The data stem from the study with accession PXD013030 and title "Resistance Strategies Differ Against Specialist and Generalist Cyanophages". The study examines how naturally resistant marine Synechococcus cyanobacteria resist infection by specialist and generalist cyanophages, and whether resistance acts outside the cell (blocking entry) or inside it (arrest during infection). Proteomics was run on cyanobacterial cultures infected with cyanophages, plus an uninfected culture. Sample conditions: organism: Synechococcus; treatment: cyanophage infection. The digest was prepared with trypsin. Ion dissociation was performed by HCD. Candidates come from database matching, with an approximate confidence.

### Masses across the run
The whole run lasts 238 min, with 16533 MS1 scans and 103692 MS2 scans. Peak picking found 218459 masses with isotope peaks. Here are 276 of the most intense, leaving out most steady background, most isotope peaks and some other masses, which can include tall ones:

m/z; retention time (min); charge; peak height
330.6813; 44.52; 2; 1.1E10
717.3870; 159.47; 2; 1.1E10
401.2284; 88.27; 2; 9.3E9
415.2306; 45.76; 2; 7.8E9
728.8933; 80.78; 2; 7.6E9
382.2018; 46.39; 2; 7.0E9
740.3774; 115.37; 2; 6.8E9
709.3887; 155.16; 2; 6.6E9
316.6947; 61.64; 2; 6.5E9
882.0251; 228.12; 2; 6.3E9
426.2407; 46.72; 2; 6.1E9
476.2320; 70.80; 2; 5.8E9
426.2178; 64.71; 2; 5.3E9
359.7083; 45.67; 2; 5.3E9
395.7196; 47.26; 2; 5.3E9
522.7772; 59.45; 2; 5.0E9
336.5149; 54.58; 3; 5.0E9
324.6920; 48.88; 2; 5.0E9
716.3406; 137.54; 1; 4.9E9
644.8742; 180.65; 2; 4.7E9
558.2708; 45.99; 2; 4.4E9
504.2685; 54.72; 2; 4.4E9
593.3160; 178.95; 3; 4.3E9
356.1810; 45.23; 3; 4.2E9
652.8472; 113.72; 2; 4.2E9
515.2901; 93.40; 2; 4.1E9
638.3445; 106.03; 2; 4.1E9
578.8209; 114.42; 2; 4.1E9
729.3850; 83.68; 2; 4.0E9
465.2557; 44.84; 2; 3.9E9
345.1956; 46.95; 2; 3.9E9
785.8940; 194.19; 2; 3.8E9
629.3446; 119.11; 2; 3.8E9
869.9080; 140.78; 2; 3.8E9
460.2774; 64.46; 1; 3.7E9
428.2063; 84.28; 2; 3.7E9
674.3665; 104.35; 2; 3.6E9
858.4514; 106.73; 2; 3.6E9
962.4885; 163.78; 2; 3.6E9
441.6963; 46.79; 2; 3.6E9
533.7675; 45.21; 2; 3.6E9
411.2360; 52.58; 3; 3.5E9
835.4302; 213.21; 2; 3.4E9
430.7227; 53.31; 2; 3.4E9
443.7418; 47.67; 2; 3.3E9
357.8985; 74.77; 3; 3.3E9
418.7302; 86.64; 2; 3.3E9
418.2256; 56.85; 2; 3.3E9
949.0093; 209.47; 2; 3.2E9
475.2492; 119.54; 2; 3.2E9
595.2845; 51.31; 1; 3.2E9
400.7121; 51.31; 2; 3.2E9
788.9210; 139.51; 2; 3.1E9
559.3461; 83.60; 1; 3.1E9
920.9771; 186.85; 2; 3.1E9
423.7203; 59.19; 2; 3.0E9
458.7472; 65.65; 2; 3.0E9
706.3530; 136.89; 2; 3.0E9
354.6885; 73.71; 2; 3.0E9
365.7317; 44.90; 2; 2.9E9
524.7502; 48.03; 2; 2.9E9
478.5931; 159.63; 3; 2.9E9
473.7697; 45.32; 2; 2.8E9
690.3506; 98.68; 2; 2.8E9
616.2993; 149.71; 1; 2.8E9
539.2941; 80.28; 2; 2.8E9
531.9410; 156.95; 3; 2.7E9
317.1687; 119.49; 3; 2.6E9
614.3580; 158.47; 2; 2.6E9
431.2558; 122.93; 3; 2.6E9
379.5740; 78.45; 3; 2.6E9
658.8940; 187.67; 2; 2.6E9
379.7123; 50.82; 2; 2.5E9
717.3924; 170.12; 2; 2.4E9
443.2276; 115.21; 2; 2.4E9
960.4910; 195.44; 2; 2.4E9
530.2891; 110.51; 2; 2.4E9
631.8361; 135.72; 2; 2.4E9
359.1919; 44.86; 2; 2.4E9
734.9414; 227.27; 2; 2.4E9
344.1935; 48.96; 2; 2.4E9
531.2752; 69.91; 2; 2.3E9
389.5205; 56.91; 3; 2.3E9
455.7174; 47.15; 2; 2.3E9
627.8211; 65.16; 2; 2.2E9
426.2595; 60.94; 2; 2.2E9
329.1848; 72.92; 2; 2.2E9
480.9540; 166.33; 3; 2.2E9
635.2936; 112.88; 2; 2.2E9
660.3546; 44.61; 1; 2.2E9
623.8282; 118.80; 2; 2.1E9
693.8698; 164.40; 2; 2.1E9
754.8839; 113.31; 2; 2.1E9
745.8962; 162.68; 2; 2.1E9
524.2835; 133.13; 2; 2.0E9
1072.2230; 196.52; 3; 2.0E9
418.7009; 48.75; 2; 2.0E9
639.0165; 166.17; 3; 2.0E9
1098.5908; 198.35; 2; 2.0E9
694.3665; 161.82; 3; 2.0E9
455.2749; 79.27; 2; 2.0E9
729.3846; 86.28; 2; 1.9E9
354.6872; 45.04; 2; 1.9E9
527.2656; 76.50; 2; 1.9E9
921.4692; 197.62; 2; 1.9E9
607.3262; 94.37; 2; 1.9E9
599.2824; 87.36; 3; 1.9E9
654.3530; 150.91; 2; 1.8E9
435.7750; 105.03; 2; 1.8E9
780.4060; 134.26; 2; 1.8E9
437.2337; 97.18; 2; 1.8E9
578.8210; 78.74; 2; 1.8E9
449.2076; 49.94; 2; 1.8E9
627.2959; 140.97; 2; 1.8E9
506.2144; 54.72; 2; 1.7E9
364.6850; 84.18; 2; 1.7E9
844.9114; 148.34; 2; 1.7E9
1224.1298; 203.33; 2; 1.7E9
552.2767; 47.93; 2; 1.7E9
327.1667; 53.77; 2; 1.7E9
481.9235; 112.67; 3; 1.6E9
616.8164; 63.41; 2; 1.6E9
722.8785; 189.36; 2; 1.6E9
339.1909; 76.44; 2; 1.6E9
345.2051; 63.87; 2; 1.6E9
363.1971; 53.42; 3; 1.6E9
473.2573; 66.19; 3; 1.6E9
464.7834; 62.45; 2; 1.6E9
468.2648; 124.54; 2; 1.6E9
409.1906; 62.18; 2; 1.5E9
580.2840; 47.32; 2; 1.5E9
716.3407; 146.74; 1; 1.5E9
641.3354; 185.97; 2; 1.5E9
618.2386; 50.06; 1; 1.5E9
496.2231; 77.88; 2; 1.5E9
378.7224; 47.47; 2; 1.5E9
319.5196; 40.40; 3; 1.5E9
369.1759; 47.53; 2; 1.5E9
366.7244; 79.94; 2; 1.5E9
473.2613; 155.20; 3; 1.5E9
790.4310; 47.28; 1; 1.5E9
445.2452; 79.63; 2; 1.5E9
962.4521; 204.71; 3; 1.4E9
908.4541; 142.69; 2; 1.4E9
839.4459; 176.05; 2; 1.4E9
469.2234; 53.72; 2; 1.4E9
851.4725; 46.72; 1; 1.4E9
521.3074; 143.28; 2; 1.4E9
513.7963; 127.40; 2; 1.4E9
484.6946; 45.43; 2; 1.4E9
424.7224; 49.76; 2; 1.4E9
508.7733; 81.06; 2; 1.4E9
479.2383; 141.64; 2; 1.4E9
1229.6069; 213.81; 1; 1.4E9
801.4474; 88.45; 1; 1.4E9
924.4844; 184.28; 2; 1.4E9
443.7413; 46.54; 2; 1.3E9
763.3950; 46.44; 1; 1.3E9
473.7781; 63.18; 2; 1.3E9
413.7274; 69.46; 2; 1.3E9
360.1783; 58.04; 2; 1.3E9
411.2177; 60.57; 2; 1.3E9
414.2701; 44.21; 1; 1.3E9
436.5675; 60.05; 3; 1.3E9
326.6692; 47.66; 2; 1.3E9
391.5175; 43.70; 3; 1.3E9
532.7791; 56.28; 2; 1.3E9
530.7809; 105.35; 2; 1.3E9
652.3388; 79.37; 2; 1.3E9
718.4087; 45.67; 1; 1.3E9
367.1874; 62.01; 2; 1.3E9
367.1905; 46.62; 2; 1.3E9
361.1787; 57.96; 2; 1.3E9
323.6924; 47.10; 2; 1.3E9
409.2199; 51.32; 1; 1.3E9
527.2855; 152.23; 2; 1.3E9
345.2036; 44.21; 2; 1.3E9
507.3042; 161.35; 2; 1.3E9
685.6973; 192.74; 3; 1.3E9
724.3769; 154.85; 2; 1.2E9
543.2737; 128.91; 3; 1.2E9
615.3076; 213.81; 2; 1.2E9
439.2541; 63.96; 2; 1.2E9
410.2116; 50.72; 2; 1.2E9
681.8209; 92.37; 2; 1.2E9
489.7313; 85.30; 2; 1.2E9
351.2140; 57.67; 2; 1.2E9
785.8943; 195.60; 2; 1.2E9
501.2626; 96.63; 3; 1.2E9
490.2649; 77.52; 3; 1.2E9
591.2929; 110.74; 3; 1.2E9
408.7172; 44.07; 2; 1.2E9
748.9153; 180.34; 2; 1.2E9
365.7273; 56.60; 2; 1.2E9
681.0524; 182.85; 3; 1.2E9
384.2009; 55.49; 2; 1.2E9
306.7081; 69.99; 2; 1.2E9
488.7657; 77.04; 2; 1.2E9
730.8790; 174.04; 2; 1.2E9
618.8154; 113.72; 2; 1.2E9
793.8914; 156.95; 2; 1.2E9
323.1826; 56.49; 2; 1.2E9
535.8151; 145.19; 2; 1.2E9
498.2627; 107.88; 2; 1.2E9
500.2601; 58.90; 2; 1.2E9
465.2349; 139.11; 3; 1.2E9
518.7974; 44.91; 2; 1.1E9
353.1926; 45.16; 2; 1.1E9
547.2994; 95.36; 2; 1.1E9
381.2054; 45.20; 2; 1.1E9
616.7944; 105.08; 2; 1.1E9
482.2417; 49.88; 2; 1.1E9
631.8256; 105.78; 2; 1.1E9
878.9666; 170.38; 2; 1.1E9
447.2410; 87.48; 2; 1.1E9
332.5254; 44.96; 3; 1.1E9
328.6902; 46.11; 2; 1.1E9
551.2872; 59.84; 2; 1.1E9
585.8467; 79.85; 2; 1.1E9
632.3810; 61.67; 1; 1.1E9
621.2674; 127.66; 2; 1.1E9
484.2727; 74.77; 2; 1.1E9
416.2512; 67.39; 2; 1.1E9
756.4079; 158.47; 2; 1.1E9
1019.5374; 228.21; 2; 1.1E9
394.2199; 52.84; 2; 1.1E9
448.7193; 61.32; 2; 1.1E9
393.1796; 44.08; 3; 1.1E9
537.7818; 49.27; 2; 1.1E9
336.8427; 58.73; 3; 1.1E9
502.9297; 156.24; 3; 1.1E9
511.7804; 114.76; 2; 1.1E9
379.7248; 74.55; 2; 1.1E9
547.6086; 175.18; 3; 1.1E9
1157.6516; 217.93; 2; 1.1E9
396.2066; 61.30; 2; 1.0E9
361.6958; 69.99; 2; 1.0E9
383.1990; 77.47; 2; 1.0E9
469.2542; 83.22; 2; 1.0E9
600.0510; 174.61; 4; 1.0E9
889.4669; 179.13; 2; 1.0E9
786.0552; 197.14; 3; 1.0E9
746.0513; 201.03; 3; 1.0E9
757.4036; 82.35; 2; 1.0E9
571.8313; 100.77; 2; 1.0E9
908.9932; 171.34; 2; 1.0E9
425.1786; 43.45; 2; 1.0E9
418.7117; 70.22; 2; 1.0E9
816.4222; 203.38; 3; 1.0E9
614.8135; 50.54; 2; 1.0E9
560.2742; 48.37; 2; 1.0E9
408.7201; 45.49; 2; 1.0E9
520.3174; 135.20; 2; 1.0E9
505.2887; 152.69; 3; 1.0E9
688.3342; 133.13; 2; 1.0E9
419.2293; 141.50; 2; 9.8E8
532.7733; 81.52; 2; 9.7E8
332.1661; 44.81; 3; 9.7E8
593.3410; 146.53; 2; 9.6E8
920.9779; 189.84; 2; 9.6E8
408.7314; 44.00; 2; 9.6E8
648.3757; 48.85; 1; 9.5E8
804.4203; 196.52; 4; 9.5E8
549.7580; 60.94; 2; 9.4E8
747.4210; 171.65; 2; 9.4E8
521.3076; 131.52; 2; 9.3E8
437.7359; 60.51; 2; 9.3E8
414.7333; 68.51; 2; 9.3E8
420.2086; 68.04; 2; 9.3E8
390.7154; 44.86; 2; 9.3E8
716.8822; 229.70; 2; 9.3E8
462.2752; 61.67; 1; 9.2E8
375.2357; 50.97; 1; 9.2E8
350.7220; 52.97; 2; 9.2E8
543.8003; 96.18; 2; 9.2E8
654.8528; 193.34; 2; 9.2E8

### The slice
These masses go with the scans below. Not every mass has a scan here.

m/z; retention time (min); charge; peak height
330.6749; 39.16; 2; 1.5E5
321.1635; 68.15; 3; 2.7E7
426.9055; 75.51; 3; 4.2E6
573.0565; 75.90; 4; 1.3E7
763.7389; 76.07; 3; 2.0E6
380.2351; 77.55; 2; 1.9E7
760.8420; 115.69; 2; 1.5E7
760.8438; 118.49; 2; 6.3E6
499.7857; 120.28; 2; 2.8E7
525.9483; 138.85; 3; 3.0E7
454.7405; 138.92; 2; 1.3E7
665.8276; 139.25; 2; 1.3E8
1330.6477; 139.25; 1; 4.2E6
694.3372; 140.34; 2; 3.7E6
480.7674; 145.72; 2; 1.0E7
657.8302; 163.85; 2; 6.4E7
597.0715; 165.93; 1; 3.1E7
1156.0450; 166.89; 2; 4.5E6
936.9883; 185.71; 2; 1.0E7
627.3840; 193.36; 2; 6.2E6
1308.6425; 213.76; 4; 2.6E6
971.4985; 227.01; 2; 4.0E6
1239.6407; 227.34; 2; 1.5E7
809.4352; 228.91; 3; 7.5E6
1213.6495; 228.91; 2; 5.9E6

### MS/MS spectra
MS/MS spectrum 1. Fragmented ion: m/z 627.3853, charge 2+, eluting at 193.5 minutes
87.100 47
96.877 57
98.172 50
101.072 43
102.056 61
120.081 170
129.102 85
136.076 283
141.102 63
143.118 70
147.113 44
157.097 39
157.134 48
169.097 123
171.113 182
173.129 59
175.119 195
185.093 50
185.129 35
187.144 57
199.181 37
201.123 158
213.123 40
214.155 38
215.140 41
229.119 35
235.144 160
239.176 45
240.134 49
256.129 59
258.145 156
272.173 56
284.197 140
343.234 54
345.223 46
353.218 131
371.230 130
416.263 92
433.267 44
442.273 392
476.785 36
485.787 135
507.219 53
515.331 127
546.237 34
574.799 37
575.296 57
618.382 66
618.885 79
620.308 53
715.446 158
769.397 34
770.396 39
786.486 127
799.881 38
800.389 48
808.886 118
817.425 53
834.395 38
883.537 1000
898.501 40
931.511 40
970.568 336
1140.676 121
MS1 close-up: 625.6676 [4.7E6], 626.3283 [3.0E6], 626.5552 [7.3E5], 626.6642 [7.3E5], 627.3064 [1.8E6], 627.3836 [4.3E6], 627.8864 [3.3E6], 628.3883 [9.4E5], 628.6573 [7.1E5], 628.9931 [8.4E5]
Peptide candidates:
1. IGLSPASIVAGLR | near certain, 99%
Ion assignments:
141.10,internal-PA-CO
143.12,a2
157.10,internal-SP-CO
169.10,internal-PA
171.11,b2
173.13,internal-LS-CO
175.12,y1
185.09,internal-SP
201.12,internal-LS
240.13,internal-GLS-H2O
256.13,internal-SPA
258.15,internal-GLS
284.20,b3
343.23,a4
345.22,y3
353.22,b4-H2O
371.23,b4
416.26,y4
433.27,y9-H2O++
442.27,y9++
476.79,y10-H2O++
485.79,y10++
515.33,y5
618.38,precursor-H2O++
618.89,precursor-H2O++ iso1
715.45,y7
786.49,y8
883.54,y9
970.57,y10
1140.68,y12

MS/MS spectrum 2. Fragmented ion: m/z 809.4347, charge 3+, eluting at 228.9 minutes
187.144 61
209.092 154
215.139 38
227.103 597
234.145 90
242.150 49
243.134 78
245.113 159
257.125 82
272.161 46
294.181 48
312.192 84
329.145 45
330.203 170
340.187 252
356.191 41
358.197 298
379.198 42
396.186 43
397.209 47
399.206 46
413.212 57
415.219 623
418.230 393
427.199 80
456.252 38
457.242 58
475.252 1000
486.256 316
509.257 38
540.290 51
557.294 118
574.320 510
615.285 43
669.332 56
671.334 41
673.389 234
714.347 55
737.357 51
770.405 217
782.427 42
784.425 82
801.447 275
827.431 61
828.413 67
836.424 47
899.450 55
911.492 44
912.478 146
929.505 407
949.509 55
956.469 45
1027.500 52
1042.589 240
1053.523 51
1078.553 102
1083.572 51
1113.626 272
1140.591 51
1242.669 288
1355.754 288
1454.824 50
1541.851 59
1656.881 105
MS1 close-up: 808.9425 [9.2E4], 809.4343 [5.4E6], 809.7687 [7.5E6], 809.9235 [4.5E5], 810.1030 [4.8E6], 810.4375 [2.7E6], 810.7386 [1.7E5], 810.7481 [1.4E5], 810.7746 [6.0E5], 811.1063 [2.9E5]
Peptide candidates:
1. [+42.0106]-TTLGAANVDSVLEAIQQVVGPSSK | near certain, 99%
Ion assignments:
187.14,internal-TL-CO
215.14,internal-TL
227.10,b2-H2O
234.15,y2
242.15,internal-IQ
243.13,internal-LE
245.11,b2
257.13,internal-QQ
272.16,internal-TLG
329.15,internal-NVD
330.20,a3
340.19,b3-H2O
356.19,internal-QQV
358.20,b3
397.21,b4-H2O
415.22,b4
418.23,y4
456.25,y9-H2O++
457.24,y5-H2O
475.25,y5
486.26,b5
557.29,b6
574.32,y6
671.33,b7
673.39,y7
770.41,b8
784.43,y8-NH3
801.45,y8
911.49,y9-H2O
912.48,y9-NH3
929.51,y9
1042.59,y10
1053.52,b11-H2O
1113.63,y11
1242.67,y12
1355.75,y13
1454.82,y14
1541.85,y15
1656.88,y16

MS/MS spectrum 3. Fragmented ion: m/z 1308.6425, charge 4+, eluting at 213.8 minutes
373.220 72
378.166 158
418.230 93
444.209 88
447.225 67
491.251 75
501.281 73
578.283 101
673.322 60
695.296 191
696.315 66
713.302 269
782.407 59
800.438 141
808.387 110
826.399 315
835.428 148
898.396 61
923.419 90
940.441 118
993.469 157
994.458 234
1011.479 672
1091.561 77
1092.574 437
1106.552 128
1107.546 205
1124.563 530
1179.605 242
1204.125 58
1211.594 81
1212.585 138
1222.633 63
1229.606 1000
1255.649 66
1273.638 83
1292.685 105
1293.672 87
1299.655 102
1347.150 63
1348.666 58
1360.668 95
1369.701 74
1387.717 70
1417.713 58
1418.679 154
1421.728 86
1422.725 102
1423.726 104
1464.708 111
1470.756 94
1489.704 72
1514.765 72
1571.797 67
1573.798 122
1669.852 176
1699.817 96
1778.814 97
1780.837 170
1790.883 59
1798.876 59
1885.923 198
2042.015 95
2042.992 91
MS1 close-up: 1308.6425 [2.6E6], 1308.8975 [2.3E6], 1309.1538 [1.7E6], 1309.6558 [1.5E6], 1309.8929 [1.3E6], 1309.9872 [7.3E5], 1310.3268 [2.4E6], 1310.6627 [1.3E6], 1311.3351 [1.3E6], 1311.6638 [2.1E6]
Peptide candidates: no peptide assigned

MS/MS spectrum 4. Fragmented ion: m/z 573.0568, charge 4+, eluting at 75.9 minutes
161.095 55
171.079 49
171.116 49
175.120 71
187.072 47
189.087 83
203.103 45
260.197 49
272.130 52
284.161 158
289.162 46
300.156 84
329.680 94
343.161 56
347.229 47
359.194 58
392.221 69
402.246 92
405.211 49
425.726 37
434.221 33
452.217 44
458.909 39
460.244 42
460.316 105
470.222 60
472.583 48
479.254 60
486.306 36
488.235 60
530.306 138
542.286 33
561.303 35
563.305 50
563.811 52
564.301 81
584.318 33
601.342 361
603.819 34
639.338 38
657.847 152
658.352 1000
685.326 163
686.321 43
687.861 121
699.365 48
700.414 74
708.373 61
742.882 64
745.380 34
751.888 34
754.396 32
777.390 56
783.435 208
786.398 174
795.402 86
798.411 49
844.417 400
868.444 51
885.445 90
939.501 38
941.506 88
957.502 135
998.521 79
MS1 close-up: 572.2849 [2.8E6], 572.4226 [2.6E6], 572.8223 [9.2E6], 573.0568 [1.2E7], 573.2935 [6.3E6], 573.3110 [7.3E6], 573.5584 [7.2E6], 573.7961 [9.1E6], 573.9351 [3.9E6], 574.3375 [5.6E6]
Peptide candidates:
1. RKPGKPM[+15.9949]LSSTDTSSVAQLNR | very likely, 90%
Ion assignments:
175.12,y1
289.16,y2
402.25,y3
472.58,b13+++
530.31,y4
584.32,y5-NH3
601.34,y5
657.85,b12++
699.37,b13-H2O++
700.41,y6
708.37,b13++
742.88,b14-H2O++
751.89,b14++
786.40,b15-H2O++
795.40,b15++
Likely co-fragmented peptide: STLGEPGVTER (2+), giving b2 189.09, b4 359.19, y3 405.21, b5 488.24, y5 561.30, y6 658.35, y8 844.42, y9 957.50

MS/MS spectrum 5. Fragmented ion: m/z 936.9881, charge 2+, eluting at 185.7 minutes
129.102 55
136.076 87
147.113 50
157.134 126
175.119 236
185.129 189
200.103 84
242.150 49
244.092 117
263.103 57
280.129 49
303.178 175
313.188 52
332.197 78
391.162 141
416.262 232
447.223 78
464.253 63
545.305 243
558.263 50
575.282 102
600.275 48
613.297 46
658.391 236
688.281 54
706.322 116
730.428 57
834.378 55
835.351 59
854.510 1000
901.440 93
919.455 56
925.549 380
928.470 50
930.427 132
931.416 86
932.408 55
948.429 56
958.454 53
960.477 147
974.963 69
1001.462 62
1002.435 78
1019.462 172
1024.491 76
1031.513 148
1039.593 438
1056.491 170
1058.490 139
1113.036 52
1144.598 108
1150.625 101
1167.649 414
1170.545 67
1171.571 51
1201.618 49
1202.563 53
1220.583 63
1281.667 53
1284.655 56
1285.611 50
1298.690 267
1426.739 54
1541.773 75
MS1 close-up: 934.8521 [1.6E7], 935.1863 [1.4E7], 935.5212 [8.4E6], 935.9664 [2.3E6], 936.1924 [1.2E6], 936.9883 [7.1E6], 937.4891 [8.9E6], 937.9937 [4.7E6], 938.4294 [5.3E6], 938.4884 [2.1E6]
Peptide candidates:
1. ALFDQMQNAPVLEIQR | near certain, 99%
Ion assignments:
157.13,a2
175.12,y1
185.13,b2
242.15,internal-IQ
244.09,internal-DQ
263.10,internal-FD
303.18,y2
332.20,b3
391.16,internal-FDQ
416.26,y3
447.22,b4
545.31,y4
575.28,b5
658.39,y5
706.32,b6
834.38,b7
854.51,y7
925.55,y8
928.47,precursor-NH3++
948.43,b8
1002.44,b9-NH3
1019.46,b9
1039.59,y9
1150.63,y10-NH3
1167.65,y10
1281.67,y11-NH3
1298.69,y11
1426.74,y12
1541.77,y13

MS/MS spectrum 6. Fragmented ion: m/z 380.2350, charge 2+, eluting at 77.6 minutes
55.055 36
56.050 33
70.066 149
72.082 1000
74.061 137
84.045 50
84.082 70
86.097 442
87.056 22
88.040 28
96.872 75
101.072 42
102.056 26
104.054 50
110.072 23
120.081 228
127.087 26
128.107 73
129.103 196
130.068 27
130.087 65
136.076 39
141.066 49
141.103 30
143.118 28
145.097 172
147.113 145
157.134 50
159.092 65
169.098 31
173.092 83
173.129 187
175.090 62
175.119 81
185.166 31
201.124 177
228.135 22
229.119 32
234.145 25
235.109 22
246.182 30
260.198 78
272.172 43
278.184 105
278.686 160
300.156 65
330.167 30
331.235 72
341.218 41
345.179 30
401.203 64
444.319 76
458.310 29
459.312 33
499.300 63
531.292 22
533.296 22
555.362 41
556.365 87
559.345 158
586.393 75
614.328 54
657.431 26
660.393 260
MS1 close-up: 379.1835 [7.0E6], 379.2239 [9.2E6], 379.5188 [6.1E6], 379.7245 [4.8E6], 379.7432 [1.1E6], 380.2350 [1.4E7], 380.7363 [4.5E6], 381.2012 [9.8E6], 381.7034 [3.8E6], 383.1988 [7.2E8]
Peptide candidates:
1. VTDIALK | near certain, 99%
Ion assignments:
72.08,Imm-V
74.06,Imm-T
84.08,Imm-K-NH3
86.10,Imm-L/I
88.04,Imm-D
129.10,y1-H2O
130.09,y1-NH3
147.11,y1
173.13,a2
201.12,b2
229.12,internal-DI
260.20,y2
300.16,internal-DIA
330.17,internal-TDI
331.24,y3
401.20,internal-TDIA
444.32,y4
559.35,y5
660.39,y6

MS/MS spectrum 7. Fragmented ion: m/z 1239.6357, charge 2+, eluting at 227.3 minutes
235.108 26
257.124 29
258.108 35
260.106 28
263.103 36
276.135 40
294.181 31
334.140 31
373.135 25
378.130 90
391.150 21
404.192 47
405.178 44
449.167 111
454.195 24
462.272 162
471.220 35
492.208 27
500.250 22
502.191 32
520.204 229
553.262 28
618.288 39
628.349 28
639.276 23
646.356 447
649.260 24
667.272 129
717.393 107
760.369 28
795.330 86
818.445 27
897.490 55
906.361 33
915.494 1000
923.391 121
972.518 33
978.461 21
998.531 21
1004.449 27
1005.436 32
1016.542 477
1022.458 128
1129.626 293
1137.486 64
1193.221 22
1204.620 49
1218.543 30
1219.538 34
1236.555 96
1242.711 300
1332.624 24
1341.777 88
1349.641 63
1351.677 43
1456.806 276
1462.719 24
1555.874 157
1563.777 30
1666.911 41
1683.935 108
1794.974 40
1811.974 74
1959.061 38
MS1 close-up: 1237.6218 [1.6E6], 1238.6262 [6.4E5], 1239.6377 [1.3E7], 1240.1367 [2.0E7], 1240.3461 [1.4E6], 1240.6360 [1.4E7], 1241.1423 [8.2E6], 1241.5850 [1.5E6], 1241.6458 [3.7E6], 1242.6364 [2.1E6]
Peptide candidates:
1. DFDAAFQQVDVLLTPTAPSPAFK | near certain, 99%
Ion assignments:
235.11,a2
257.12,internal-QQ
258.11,internal-DAA
263.10,b2
276.14,internal-FQ
294.18,y2
334.14,internal-FDA
378.13,b3
404.19,internal-FQQ
405.18,internal-FDAA
449.17,b4
462.27,y4
471.22,internal-QQVD
492.21,a5
500.25,internal-PSPAF
502.19,b5-H2O
520.20,b5
628.35,y6-H2O
639.28,a6
646.36,y6
649.26,b6-H2O
667.27,b6
717.39,y7
795.33,b7
818.45,y8
897.49,y9-H2O
906.36,b8-NH3
915.49,y9
923.39,b8
998.53,y10-H2O
1004.45,b9-H2O
1005.44,b9-NH3
1016.54,y10
1022.46,b9
1129.63,y11
1137.49,b10
1218.54,b11-H2O
1219.54,b11-NH3
1236.56,b11
1242.71,y12
1341.78,y13
1349.64,b12
1456.81,y14
1462.72,b13
1555.87,y15
1563.78,b14
1666.91,y16-NH3
1683.94,y16
1794.97,y17-NH3
1959.06,y18

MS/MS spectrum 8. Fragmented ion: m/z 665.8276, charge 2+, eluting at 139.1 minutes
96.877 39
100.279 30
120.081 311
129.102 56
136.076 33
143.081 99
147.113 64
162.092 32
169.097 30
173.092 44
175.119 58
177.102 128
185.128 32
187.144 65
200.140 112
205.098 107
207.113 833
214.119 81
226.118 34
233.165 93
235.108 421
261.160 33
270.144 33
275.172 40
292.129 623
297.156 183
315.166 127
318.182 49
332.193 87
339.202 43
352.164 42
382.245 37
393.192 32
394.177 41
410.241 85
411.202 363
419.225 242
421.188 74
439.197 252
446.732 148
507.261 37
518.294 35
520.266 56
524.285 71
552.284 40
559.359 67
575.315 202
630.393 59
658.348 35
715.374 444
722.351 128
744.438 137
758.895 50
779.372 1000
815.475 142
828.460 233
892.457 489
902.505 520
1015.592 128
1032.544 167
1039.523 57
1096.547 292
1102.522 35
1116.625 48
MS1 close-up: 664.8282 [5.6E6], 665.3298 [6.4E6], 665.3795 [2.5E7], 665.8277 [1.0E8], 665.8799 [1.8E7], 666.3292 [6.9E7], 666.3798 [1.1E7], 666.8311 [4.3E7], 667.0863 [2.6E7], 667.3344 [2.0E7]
Peptide candidates:
1. SFGFIGM[+15.9949]GVSGGAK | near certain, 99%
Ion assignments:
120.08,Imm-F
129.10,y1-H2O
147.11,y1
177.10,internal-FG-CO
200.14,y2-H2O
205.10,internal-FG
207.11,a2
233.17,internal-FI-CO
235.11,b2
261.16,internal-FI
275.17,y3
292.13,b3
315.17,y4-NH3
318.18,internal-GFI
332.19,y4
352.16,internal-FGF
411.20,a4
419.23,y5
421.19,b4-H2O
439.20,b4
446.73,y10++
518.29,y6
520.27,y11++
524.29,a5
552.28,b5
575.32,y7
658.35,y8-CH4SO
715.37,y9-CH4SO
722.35,y8
779.37,y9
828.46,y10-CH4SO
892.46,y10
1032.54,y12-CH4SO
1039.52,y11
1096.55,y12
Likely co-fragmented peptide: AAATISANASAIIR (2+), giving b2 143.08, y1 175.12, b3 214.12, y5 559.36, y6 630.39, y7 744.44, y8 815.48, y9 902.51, y10 1015.59

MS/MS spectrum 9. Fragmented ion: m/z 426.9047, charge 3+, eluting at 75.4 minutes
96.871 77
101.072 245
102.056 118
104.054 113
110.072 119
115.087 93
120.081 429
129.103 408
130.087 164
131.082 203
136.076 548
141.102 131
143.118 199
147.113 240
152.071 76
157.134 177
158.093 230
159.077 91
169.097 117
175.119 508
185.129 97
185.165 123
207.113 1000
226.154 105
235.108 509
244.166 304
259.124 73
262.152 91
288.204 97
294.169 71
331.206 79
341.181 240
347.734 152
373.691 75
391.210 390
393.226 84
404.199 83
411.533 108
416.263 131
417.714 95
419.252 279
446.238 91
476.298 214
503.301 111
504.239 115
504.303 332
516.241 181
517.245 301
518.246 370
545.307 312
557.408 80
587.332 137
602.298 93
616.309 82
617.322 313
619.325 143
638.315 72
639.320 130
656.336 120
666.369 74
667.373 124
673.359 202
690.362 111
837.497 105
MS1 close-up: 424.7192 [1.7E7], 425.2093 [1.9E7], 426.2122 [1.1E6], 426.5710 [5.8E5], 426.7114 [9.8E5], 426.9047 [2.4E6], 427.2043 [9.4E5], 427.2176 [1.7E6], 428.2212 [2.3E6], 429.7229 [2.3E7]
Peptide candidates:
1. RAYITQEQIR at M+1 | near certain, 99%
Ion assignments:
101.07,Imm-Q
102.06,Imm-E
136.08,Imm-Y
158.09,y1-NH3
175.12,y1
288.20,y2
294.17,b5-H2O++
391.21,b3
416.26,y3
545.31,y4
587.33,b5-H2O
656.34,y5-NH3
673.36,y5

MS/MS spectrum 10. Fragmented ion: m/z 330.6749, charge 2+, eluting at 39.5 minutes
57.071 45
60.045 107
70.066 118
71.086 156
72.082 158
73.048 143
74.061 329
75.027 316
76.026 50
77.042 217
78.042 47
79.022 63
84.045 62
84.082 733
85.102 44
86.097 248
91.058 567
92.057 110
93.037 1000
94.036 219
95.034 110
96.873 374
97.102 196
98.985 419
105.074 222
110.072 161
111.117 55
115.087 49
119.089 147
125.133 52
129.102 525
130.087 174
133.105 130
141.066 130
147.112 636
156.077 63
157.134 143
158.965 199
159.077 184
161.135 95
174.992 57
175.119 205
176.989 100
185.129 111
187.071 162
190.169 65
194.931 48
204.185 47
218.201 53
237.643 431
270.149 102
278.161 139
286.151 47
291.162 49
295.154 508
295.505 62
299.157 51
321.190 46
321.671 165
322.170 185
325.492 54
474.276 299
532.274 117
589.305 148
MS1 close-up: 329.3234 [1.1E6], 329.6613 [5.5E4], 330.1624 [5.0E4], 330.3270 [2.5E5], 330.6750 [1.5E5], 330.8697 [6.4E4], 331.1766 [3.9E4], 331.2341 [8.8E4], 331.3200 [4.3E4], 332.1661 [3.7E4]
Peptide candidates: no confident match

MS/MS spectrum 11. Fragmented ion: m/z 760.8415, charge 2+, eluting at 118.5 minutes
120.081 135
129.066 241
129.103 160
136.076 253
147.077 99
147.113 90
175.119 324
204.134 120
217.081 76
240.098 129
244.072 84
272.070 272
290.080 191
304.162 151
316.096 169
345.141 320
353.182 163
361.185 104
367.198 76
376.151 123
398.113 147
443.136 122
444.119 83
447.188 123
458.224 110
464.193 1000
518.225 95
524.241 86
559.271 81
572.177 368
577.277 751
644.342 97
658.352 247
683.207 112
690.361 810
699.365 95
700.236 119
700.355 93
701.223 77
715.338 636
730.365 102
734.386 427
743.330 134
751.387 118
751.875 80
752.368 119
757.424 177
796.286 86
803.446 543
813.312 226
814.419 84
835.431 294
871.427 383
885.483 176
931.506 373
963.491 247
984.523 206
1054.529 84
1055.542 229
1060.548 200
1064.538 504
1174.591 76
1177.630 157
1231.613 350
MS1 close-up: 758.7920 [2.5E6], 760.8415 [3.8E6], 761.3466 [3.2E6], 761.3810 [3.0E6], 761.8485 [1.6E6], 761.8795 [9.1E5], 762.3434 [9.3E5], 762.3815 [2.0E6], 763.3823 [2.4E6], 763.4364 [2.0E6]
Peptide candidates:
1. EC[+57.0215]GNEQLLIC[+57.0215]ER | very likely, 90%
Ion assignments:
175.12,y1
272.07,b2-H2O
290.08,b2
304.16,y2
443.14,b4-H2O
444.12,b4-NH3
464.19,y3
559.27,y4-H2O
572.18,b5-H2O
577.28,y4
690.36,y5
700.24,b6-H2O
701.22,b6-NH3
803.45,y6
931.51,y7
1060.55,y8
1174.59,y9
1231.61,y10
Likely co-fragmented peptide: TDQLTQTPLYGER (2+), giving b2 217.08, b3 345.14, y3 361.19, b4 458.22, y6 734.39, y7 835.43, y8 963.49, y9 1064.54, y10 1177.63

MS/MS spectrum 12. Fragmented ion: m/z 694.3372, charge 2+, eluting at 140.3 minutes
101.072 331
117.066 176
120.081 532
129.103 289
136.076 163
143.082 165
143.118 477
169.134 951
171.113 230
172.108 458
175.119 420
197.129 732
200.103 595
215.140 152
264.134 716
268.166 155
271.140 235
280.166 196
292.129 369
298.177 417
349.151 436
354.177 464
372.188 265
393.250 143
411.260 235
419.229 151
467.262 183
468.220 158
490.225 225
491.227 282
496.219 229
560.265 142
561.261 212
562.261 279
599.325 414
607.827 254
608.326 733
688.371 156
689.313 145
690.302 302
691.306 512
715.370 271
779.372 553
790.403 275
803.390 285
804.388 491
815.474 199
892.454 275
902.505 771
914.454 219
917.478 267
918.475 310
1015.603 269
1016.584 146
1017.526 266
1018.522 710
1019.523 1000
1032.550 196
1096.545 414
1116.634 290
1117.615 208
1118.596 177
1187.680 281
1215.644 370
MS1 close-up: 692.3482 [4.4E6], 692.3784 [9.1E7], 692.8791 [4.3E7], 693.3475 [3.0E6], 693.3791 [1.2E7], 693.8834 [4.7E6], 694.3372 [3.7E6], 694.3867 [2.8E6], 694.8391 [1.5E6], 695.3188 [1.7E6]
Peptide candidates:
1. [+57.0215]-SFGFIGM[+15.9949]GVSGGAK | long shot, 30%
Ion assignments:
117.07,a1
120.08,Imm-F
129.10,y1-H2O
264.13,a2
292.13,b2
349.15,b3
419.23,y5
496.22,b4
715.37,y9-CH4SO
779.37,y9
892.45,y10
1032.55,y12-CH4SO
1096.55,y12

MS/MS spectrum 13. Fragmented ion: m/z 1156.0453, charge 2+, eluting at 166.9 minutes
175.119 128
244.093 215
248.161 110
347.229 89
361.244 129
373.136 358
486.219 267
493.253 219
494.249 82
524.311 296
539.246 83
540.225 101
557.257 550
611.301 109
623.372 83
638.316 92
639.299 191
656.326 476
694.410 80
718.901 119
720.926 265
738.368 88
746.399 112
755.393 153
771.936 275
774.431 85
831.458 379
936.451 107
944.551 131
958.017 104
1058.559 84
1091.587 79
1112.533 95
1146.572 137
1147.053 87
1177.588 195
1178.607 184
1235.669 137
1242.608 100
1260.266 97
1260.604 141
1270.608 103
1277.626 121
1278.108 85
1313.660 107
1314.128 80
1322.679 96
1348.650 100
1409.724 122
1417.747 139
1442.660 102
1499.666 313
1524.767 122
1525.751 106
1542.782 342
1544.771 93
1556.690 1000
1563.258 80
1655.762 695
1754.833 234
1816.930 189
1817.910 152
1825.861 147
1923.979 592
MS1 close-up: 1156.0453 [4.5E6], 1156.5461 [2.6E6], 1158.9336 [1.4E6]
Peptide candidates:
1. NEELAVVGGGDSAC[+57.0215]EEAVYLTK | near certain, 99%
Ion assignments:
244.09,b2
248.16,y2
361.24,y3
373.14,b3
486.22,b4
524.31,y4
539.25,b5-H2O
540.23,b5-NH3
557.26,b5
623.37,y5
638.32,b6-H2O
639.30,b6-NH3
656.33,b6
694.41,y6
738.37,b7-NH3
755.39,b7
1112.53,y9
1270.61,y11
1442.66,y13
1499.67,y14
1556.69,y15
1655.76,y16
1754.83,y17
1825.86,y18

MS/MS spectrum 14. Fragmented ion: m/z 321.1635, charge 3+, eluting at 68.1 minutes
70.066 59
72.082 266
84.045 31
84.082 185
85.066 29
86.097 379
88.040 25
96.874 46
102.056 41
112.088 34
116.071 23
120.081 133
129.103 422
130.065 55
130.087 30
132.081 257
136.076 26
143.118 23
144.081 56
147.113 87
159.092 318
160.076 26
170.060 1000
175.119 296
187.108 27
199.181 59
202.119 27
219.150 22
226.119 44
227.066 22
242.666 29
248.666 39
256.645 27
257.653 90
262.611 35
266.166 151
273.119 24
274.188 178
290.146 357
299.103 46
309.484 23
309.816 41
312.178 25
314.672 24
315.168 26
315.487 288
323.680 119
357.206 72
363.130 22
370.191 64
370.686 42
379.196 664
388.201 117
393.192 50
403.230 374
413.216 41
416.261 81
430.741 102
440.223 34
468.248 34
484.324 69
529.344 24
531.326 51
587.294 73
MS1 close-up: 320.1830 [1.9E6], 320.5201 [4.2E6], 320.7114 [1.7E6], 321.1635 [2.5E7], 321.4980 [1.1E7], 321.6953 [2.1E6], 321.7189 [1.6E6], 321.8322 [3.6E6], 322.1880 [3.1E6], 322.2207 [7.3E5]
Peptide candidates:
1. WEDKLDR | near certain, 99%
Ion assignments:
84.05,Imm-E-H2O
84.08,Imm-K-NH3
86.10,Imm-L/I
88.04,Imm-D
102.06,Imm-E
112.09,Imm-R-NH3
159.09,Imm-W
175.12,y1
202.12,y3++
257.65,y4-NH3++
266.17,y4++
273.12,y2-NH3
290.15,y2
314.67,y5-H2O++
315.17,y5-NH3++
315.49,precursor-NH3+++
323.68,y5++
379.20,y6-H2O++
388.20,y6++
403.23,y3
531.33,y4

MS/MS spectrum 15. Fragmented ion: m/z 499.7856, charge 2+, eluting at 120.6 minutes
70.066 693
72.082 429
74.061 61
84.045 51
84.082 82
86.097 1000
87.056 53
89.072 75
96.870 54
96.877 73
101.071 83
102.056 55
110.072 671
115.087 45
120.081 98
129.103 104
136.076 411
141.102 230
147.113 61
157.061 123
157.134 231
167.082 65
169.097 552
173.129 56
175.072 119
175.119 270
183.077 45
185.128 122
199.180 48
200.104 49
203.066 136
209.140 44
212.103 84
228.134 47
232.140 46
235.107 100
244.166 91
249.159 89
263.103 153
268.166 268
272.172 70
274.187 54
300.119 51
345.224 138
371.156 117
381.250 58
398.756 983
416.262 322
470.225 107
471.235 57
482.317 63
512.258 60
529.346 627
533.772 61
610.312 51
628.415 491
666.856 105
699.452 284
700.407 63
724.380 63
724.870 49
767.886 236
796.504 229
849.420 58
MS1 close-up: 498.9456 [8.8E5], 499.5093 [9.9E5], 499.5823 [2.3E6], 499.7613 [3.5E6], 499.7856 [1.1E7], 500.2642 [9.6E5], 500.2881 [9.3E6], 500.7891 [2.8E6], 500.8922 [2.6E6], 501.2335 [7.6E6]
Peptide candidates:
1. SDPAVLALGR | near certain, 99%
Ion assignments:
70.07,Imm-P
72.08,Imm-V
86.10,Imm-L/I
141.10,internal-PA-CO
157.13,internal-LA-CO
169.10,internal-PA
175.07,a2
175.12,y1
185.13,internal-LA
203.07,b2
232.14,y2
268.17,internal-PAV
300.12,b3
345.22,y3
371.16,b4
381.25,internal-PAVL
398.76,y8++
416.26,y4
470.23,b5
529.35,y5
628.42,y6
699.45,y7
796.50,y8

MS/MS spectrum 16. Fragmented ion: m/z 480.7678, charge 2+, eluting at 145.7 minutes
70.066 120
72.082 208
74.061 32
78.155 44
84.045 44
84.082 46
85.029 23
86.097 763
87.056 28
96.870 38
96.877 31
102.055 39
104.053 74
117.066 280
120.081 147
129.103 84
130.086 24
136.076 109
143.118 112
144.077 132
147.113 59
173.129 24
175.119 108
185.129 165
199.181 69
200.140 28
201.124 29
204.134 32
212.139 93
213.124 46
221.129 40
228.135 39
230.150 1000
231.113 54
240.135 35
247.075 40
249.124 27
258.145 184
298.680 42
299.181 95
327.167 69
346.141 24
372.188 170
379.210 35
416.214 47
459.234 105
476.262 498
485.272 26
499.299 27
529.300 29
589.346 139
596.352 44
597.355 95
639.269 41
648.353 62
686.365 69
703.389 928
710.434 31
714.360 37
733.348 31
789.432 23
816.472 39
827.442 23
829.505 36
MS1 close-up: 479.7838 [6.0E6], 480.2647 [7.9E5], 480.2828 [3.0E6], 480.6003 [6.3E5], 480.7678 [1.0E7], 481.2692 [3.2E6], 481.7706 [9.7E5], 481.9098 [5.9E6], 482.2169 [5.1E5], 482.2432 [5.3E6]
Peptide candidates:
1. [+57.0215]-SINLPGFR | very likely, 85%
Ion assignments:
70.07,Imm-P
86.10,Imm-L/I
87.06,Imm-N
117.07,a1
120.08,Imm-F
175.12,y1
200.14,internal-IN-CO
228.14,internal-IN
230.15,a2
240.14,b2-H2O
258.15,b2
372.19,b3
379.21,y3
459.23,y4-NH3
476.26,y4
485.27,b4
589.35,y5
686.37,y6-NH3
703.39,y6
816.47,y7

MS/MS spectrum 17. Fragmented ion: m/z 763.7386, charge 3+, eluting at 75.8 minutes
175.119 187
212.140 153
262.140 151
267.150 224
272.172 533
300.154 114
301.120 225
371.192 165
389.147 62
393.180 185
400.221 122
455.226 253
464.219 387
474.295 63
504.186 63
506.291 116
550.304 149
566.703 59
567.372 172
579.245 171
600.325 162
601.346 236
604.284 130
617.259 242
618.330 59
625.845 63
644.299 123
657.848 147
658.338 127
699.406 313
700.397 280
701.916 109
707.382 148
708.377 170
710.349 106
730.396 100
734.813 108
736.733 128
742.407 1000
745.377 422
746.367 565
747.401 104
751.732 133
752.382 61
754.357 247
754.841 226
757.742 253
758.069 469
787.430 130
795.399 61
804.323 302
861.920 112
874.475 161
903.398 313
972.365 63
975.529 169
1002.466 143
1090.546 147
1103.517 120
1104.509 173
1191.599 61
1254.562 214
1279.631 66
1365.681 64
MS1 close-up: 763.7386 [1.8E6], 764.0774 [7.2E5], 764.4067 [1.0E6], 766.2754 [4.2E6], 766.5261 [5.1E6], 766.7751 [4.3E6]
Same neutral mass as scan 4, at another charge and at about the same time. Shared peaks include that scan's b12++, b13++, b15++, y1 and y5.
Peptide candidates:
1. RKPGKPM[+15.9949]LSSTDTSSVAQLNR | near certain, 99%
Ion assignments:
175.12,y1
506.29,b9++
567.37,b5
600.33,b11++
601.35,y5
657.85,b12++
700.40,y6
708.38,b13++
742.41,precursor-CH4SO+++
757.74,precursor-H2O+++
758.07,precursor-NH3+++
787.43,y7
795.40,b15++
861.92,y16++
874.48,y8
975.53,y9
1090.55,y10
1191.60,y11
1365.68,y13

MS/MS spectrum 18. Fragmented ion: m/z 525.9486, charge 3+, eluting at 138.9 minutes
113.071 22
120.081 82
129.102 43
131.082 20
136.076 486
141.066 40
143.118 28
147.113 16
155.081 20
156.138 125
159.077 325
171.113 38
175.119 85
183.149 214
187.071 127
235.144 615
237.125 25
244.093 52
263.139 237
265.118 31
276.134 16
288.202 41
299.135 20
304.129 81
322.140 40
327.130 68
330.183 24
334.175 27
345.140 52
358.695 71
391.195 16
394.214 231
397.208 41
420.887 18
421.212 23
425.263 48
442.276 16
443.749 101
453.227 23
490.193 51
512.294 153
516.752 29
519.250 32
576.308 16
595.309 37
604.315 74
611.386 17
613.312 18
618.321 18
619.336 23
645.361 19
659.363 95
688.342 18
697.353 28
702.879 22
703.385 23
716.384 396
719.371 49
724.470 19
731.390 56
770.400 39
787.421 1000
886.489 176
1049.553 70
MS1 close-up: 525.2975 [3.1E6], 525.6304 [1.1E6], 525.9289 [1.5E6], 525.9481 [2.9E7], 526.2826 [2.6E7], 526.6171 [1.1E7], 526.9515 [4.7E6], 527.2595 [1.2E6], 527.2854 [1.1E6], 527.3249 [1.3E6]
Peptide candidates: no peptide assigned

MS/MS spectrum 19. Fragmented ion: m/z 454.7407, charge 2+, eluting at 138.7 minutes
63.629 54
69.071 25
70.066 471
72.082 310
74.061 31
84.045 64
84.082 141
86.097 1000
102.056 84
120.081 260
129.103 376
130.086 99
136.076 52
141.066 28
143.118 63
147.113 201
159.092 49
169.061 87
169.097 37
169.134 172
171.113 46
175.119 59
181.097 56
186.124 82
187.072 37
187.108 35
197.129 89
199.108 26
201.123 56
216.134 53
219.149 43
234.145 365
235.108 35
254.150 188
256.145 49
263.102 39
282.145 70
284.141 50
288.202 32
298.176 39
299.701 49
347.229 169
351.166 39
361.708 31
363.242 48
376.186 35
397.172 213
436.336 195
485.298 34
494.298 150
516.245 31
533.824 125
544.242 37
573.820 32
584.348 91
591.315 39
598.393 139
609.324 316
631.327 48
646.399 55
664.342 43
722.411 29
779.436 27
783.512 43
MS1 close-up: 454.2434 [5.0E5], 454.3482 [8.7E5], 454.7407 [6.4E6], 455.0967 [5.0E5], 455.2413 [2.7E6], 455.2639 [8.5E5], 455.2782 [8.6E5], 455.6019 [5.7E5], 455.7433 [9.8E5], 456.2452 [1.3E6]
Peptide candidates:
1. EGIDFLSK | near certain, 99%
Ion assignments:
84.05,Imm-E-H2O
84.08,Imm-K-NH3
86.10,Imm-L/I
102.06,a1
120.08,Imm-F
129.10,y1-H2O
130.09,y1-NH3
143.12,internal-GI-CO
147.11,y1
169.06,b2-H2O
171.11,internal-GI
187.07,b2
201.12,internal-LS
216.13,y2-H2O
234.15,y2
235.11,internal-DF-CO
263.10,internal-DF
282.15,b3-H2O
347.23,y3
361.71,y6++
376.19,internal-IDF
397.17,b4-H2O
494.30,y4
544.24,b5-H2O
591.32,y5-H2O
609.32,y5
722.41,y6
779.44,y7

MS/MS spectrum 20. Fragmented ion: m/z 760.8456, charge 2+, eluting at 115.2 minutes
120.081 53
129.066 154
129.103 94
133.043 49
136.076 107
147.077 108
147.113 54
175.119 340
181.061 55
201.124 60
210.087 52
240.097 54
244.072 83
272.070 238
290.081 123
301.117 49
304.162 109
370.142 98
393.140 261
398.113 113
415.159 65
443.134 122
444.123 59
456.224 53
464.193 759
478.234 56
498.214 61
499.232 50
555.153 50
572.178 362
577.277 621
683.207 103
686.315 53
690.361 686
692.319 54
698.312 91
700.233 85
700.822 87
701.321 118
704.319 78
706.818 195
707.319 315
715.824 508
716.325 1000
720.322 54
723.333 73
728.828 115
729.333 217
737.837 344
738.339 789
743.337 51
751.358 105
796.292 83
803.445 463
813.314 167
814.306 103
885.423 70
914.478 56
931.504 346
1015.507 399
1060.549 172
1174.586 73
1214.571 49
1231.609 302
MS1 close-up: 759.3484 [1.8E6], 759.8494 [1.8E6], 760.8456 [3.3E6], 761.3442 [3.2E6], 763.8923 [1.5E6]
Same precursor as scan 11, but 3 min earlier. Recurring here: that scan's y3, y4, y5, y6, y7, y8, y9 and y10.
Peptide candidates:
1. EC[+57.0215]GNEQLLIC[+57.0215]ER | near certain, 99%
Ion assignments:
133.04,Imm-C(cam)
175.12,y1
272.07,b2-H2O
290.08,b2
301.12,internal-GNE
304.16,y2
443.13,b4-H2O
444.12,b4-NH3
464.19,y3
572.18,b5-H2O
577.28,y4
690.36,y5
700.23,b6-H2O
803.45,y6
813.31,b7-H2O
814.31,b7-NH3
914.48,y7-NH3
931.50,y7
1060.55,y8
1174.59,y9
1231.61,y10

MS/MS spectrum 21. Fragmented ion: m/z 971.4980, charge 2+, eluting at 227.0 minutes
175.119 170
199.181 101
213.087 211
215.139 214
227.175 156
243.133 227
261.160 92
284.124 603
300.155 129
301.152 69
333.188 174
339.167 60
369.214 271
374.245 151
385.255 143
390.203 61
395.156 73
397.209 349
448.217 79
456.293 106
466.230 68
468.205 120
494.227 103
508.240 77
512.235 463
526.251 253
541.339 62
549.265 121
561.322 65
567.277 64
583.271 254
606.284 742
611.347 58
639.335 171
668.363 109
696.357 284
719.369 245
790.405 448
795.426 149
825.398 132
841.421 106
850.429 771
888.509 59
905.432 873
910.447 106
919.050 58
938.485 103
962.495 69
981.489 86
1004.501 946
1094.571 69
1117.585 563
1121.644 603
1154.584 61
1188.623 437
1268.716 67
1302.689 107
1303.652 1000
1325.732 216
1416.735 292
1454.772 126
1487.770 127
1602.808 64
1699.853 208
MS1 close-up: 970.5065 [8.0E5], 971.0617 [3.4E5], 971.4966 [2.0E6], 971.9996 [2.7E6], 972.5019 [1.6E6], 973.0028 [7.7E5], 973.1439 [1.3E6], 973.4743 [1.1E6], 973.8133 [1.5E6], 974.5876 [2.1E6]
Peptide candidates:
1. LEPDAIDALVDAIGTDSAR | near certain, 99%
Ion assignments:
175.12,y1
213.09,internal-PD
215.14,a2
243.13,b2
284.12,internal-PDA
300.16,internal-DAI
333.19,y3
397.21,internal-PDAI
448.22,y4
508.24,b5-H2O
512.24,internal-PDAID
526.25,b5
549.27,y5
583.27,internal-PDAIDA
606.28,y6
639.34,b6
719.37,y7
790.41,y8
825.40,b8
841.42,y17-H2O++
850.43,y17++
905.43,y9
938.49,b9
962.50,precursor-H2O++
1004.50,y10
1117.59,y11
1188.62,y12
1303.65,y13
1416.74,y14
1487.77,y15
1602.81,y16
1699.85,y17

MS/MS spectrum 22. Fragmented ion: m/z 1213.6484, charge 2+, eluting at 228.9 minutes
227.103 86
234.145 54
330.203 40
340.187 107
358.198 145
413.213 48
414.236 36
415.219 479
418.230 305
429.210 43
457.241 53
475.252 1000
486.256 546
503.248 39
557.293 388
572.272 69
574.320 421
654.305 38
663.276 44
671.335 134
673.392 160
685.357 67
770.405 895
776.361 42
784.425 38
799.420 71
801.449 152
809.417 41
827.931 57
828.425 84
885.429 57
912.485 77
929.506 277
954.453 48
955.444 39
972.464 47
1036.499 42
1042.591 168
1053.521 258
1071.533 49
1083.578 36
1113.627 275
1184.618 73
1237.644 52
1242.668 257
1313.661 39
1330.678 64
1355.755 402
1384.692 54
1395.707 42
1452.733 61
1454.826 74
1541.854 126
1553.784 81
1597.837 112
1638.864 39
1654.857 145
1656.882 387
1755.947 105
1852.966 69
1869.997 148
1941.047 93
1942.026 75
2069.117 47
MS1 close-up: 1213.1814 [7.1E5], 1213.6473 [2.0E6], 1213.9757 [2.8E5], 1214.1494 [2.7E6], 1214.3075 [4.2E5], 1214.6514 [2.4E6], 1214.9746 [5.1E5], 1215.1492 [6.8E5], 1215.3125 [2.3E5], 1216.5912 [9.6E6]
The same neutral mass as scan 2, in a different charge state and at about the same time. Shared peaks include that scan's y9, y10, y11, y12, y13, y14, y15 and y16.
Peptide candidates:
1. [+42.0106]-TTLGAANVDSVLEAIQQVVGPSSK | near certain, 99%
Ion assignments:
227.10,b2-H2O
234.15,y2
330.20,a3
340.19,b3-H2O
358.20,b3
415.22,b4
418.23,y4
457.24,y5-H2O
475.25,y5
486.26,b5
557.29,b6
574.32,y6
654.31,b7-NH3
671.34,b7
673.39,y7
770.41,b8
784.43,y8-NH3
801.45,y8
885.43,b9
912.49,y9-NH3
929.51,y9
954.45,b10-H2O
955.44,b10-NH3
972.46,b10
1042.59,y10
1053.52,b11-H2O
1071.53,b11
1113.63,y11
1184.62,b12
1242.67,y12
1313.66,b13
1355.76,y13
1384.69,b14
1454.83,y14
1541.85,y15
1638.86,y16-H2O
1656.88,y16
1755.95,y17
1852.97,b18
1870.00,y18
1941.05,y19

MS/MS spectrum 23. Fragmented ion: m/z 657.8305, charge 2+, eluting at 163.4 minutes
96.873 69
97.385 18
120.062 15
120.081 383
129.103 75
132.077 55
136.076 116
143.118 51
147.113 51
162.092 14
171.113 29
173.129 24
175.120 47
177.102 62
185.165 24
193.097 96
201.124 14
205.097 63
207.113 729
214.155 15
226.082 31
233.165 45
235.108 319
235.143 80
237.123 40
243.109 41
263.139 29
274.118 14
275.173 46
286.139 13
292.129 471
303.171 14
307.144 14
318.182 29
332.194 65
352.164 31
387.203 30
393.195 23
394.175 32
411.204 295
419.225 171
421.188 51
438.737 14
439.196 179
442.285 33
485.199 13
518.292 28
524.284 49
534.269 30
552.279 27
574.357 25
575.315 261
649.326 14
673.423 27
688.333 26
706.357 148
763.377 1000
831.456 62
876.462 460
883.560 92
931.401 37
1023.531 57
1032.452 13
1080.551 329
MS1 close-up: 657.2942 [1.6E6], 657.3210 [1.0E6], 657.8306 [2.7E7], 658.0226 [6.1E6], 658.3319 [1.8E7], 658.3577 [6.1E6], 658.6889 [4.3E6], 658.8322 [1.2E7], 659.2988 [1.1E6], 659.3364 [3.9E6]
Against scan 8, this peptide measures about 15.99 Da lighter. Recurring here: scan 8's b4, b5, y1, y3, y4, y5, y6 and y7. Shifted by that mass, divided by the ion's charge: scan 8's y8 to 706.36, y9 to 763.38, y10 to 876.46, y10++ to 438.74, y11 to 1023.53.
Peptide candidates:
1. SFGFIGMGVSGGAK | near certain, 99%
Ion assignments:
120.08,Imm-F
129.10,y1-H2O
143.12,internal-IG-CO
147.11,y1
171.11,internal-IG
177.10,internal-FG-CO
201.12,y2-NH3
205.10,internal-FG
207.11,a2
235.11,b2
274.12,b3-H2O
275.17,y3
292.13,b3
318.18,internal-GFI
332.19,y4
352.16,internal-FGF
411.20,a4
419.23,y5
421.19,b4-H2O
438.74,y10++
439.20,b4
518.29,y6
524.28,a5
534.27,b5-H2O
552.28,b5
575.32,y7
706.36,y8
763.38,y9
876.46,y10
1023.53,y11
1080.55,y12

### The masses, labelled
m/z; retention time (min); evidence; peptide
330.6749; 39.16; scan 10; no label
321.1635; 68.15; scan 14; WEDKLDR
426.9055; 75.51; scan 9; RAYITQEQIR at M+1
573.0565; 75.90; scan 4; RKPGKPM[+15.9949]LSSTDTSSVAQLNR
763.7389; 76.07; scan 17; RKPGKPM[+15.9949]LSSTDTSSVAQLNR
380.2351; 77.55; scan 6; VTDIALK
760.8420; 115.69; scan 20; EC[+57.0215]GNEQLLIC[+57.0215]ER
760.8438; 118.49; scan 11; EC[+57.0215]GNEQLLIC[+57.0215]ER
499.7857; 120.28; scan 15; SDPAVLALGR
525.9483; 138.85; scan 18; no label
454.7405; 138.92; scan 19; EGIDFLSK
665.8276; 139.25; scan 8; SFGFIGM[+15.9949]GVSGGAK
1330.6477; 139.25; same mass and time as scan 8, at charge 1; SFGFIGM[+15.9949]GVSGGAK
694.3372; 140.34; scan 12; [+57.0215]-SFGFIGM[+15.9949]GVSGGAK (only a guess)
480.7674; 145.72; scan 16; [+57.0215]-SINLPGFR
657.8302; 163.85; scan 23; SFGFIGMGVSGGAK
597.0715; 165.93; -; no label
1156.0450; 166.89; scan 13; NEELAVVGGGDSAC[+57.0215]EEAVYLTK
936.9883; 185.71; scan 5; ALFDQMQNAPVLEIQR
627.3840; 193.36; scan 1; IGLSPASIVAGLR
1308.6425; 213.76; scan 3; no label
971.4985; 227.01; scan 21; LEPDAIDALVDAIGTDSAR
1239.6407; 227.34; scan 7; DFDAAFQQVDVLLTPTAPSPAFK
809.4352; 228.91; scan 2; [+42.0106]-TTLGAANVDSVLEAIQQVVGPSSK
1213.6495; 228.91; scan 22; [+42.0106]-TTLGAANVDSVLEAIQQVVGPSSK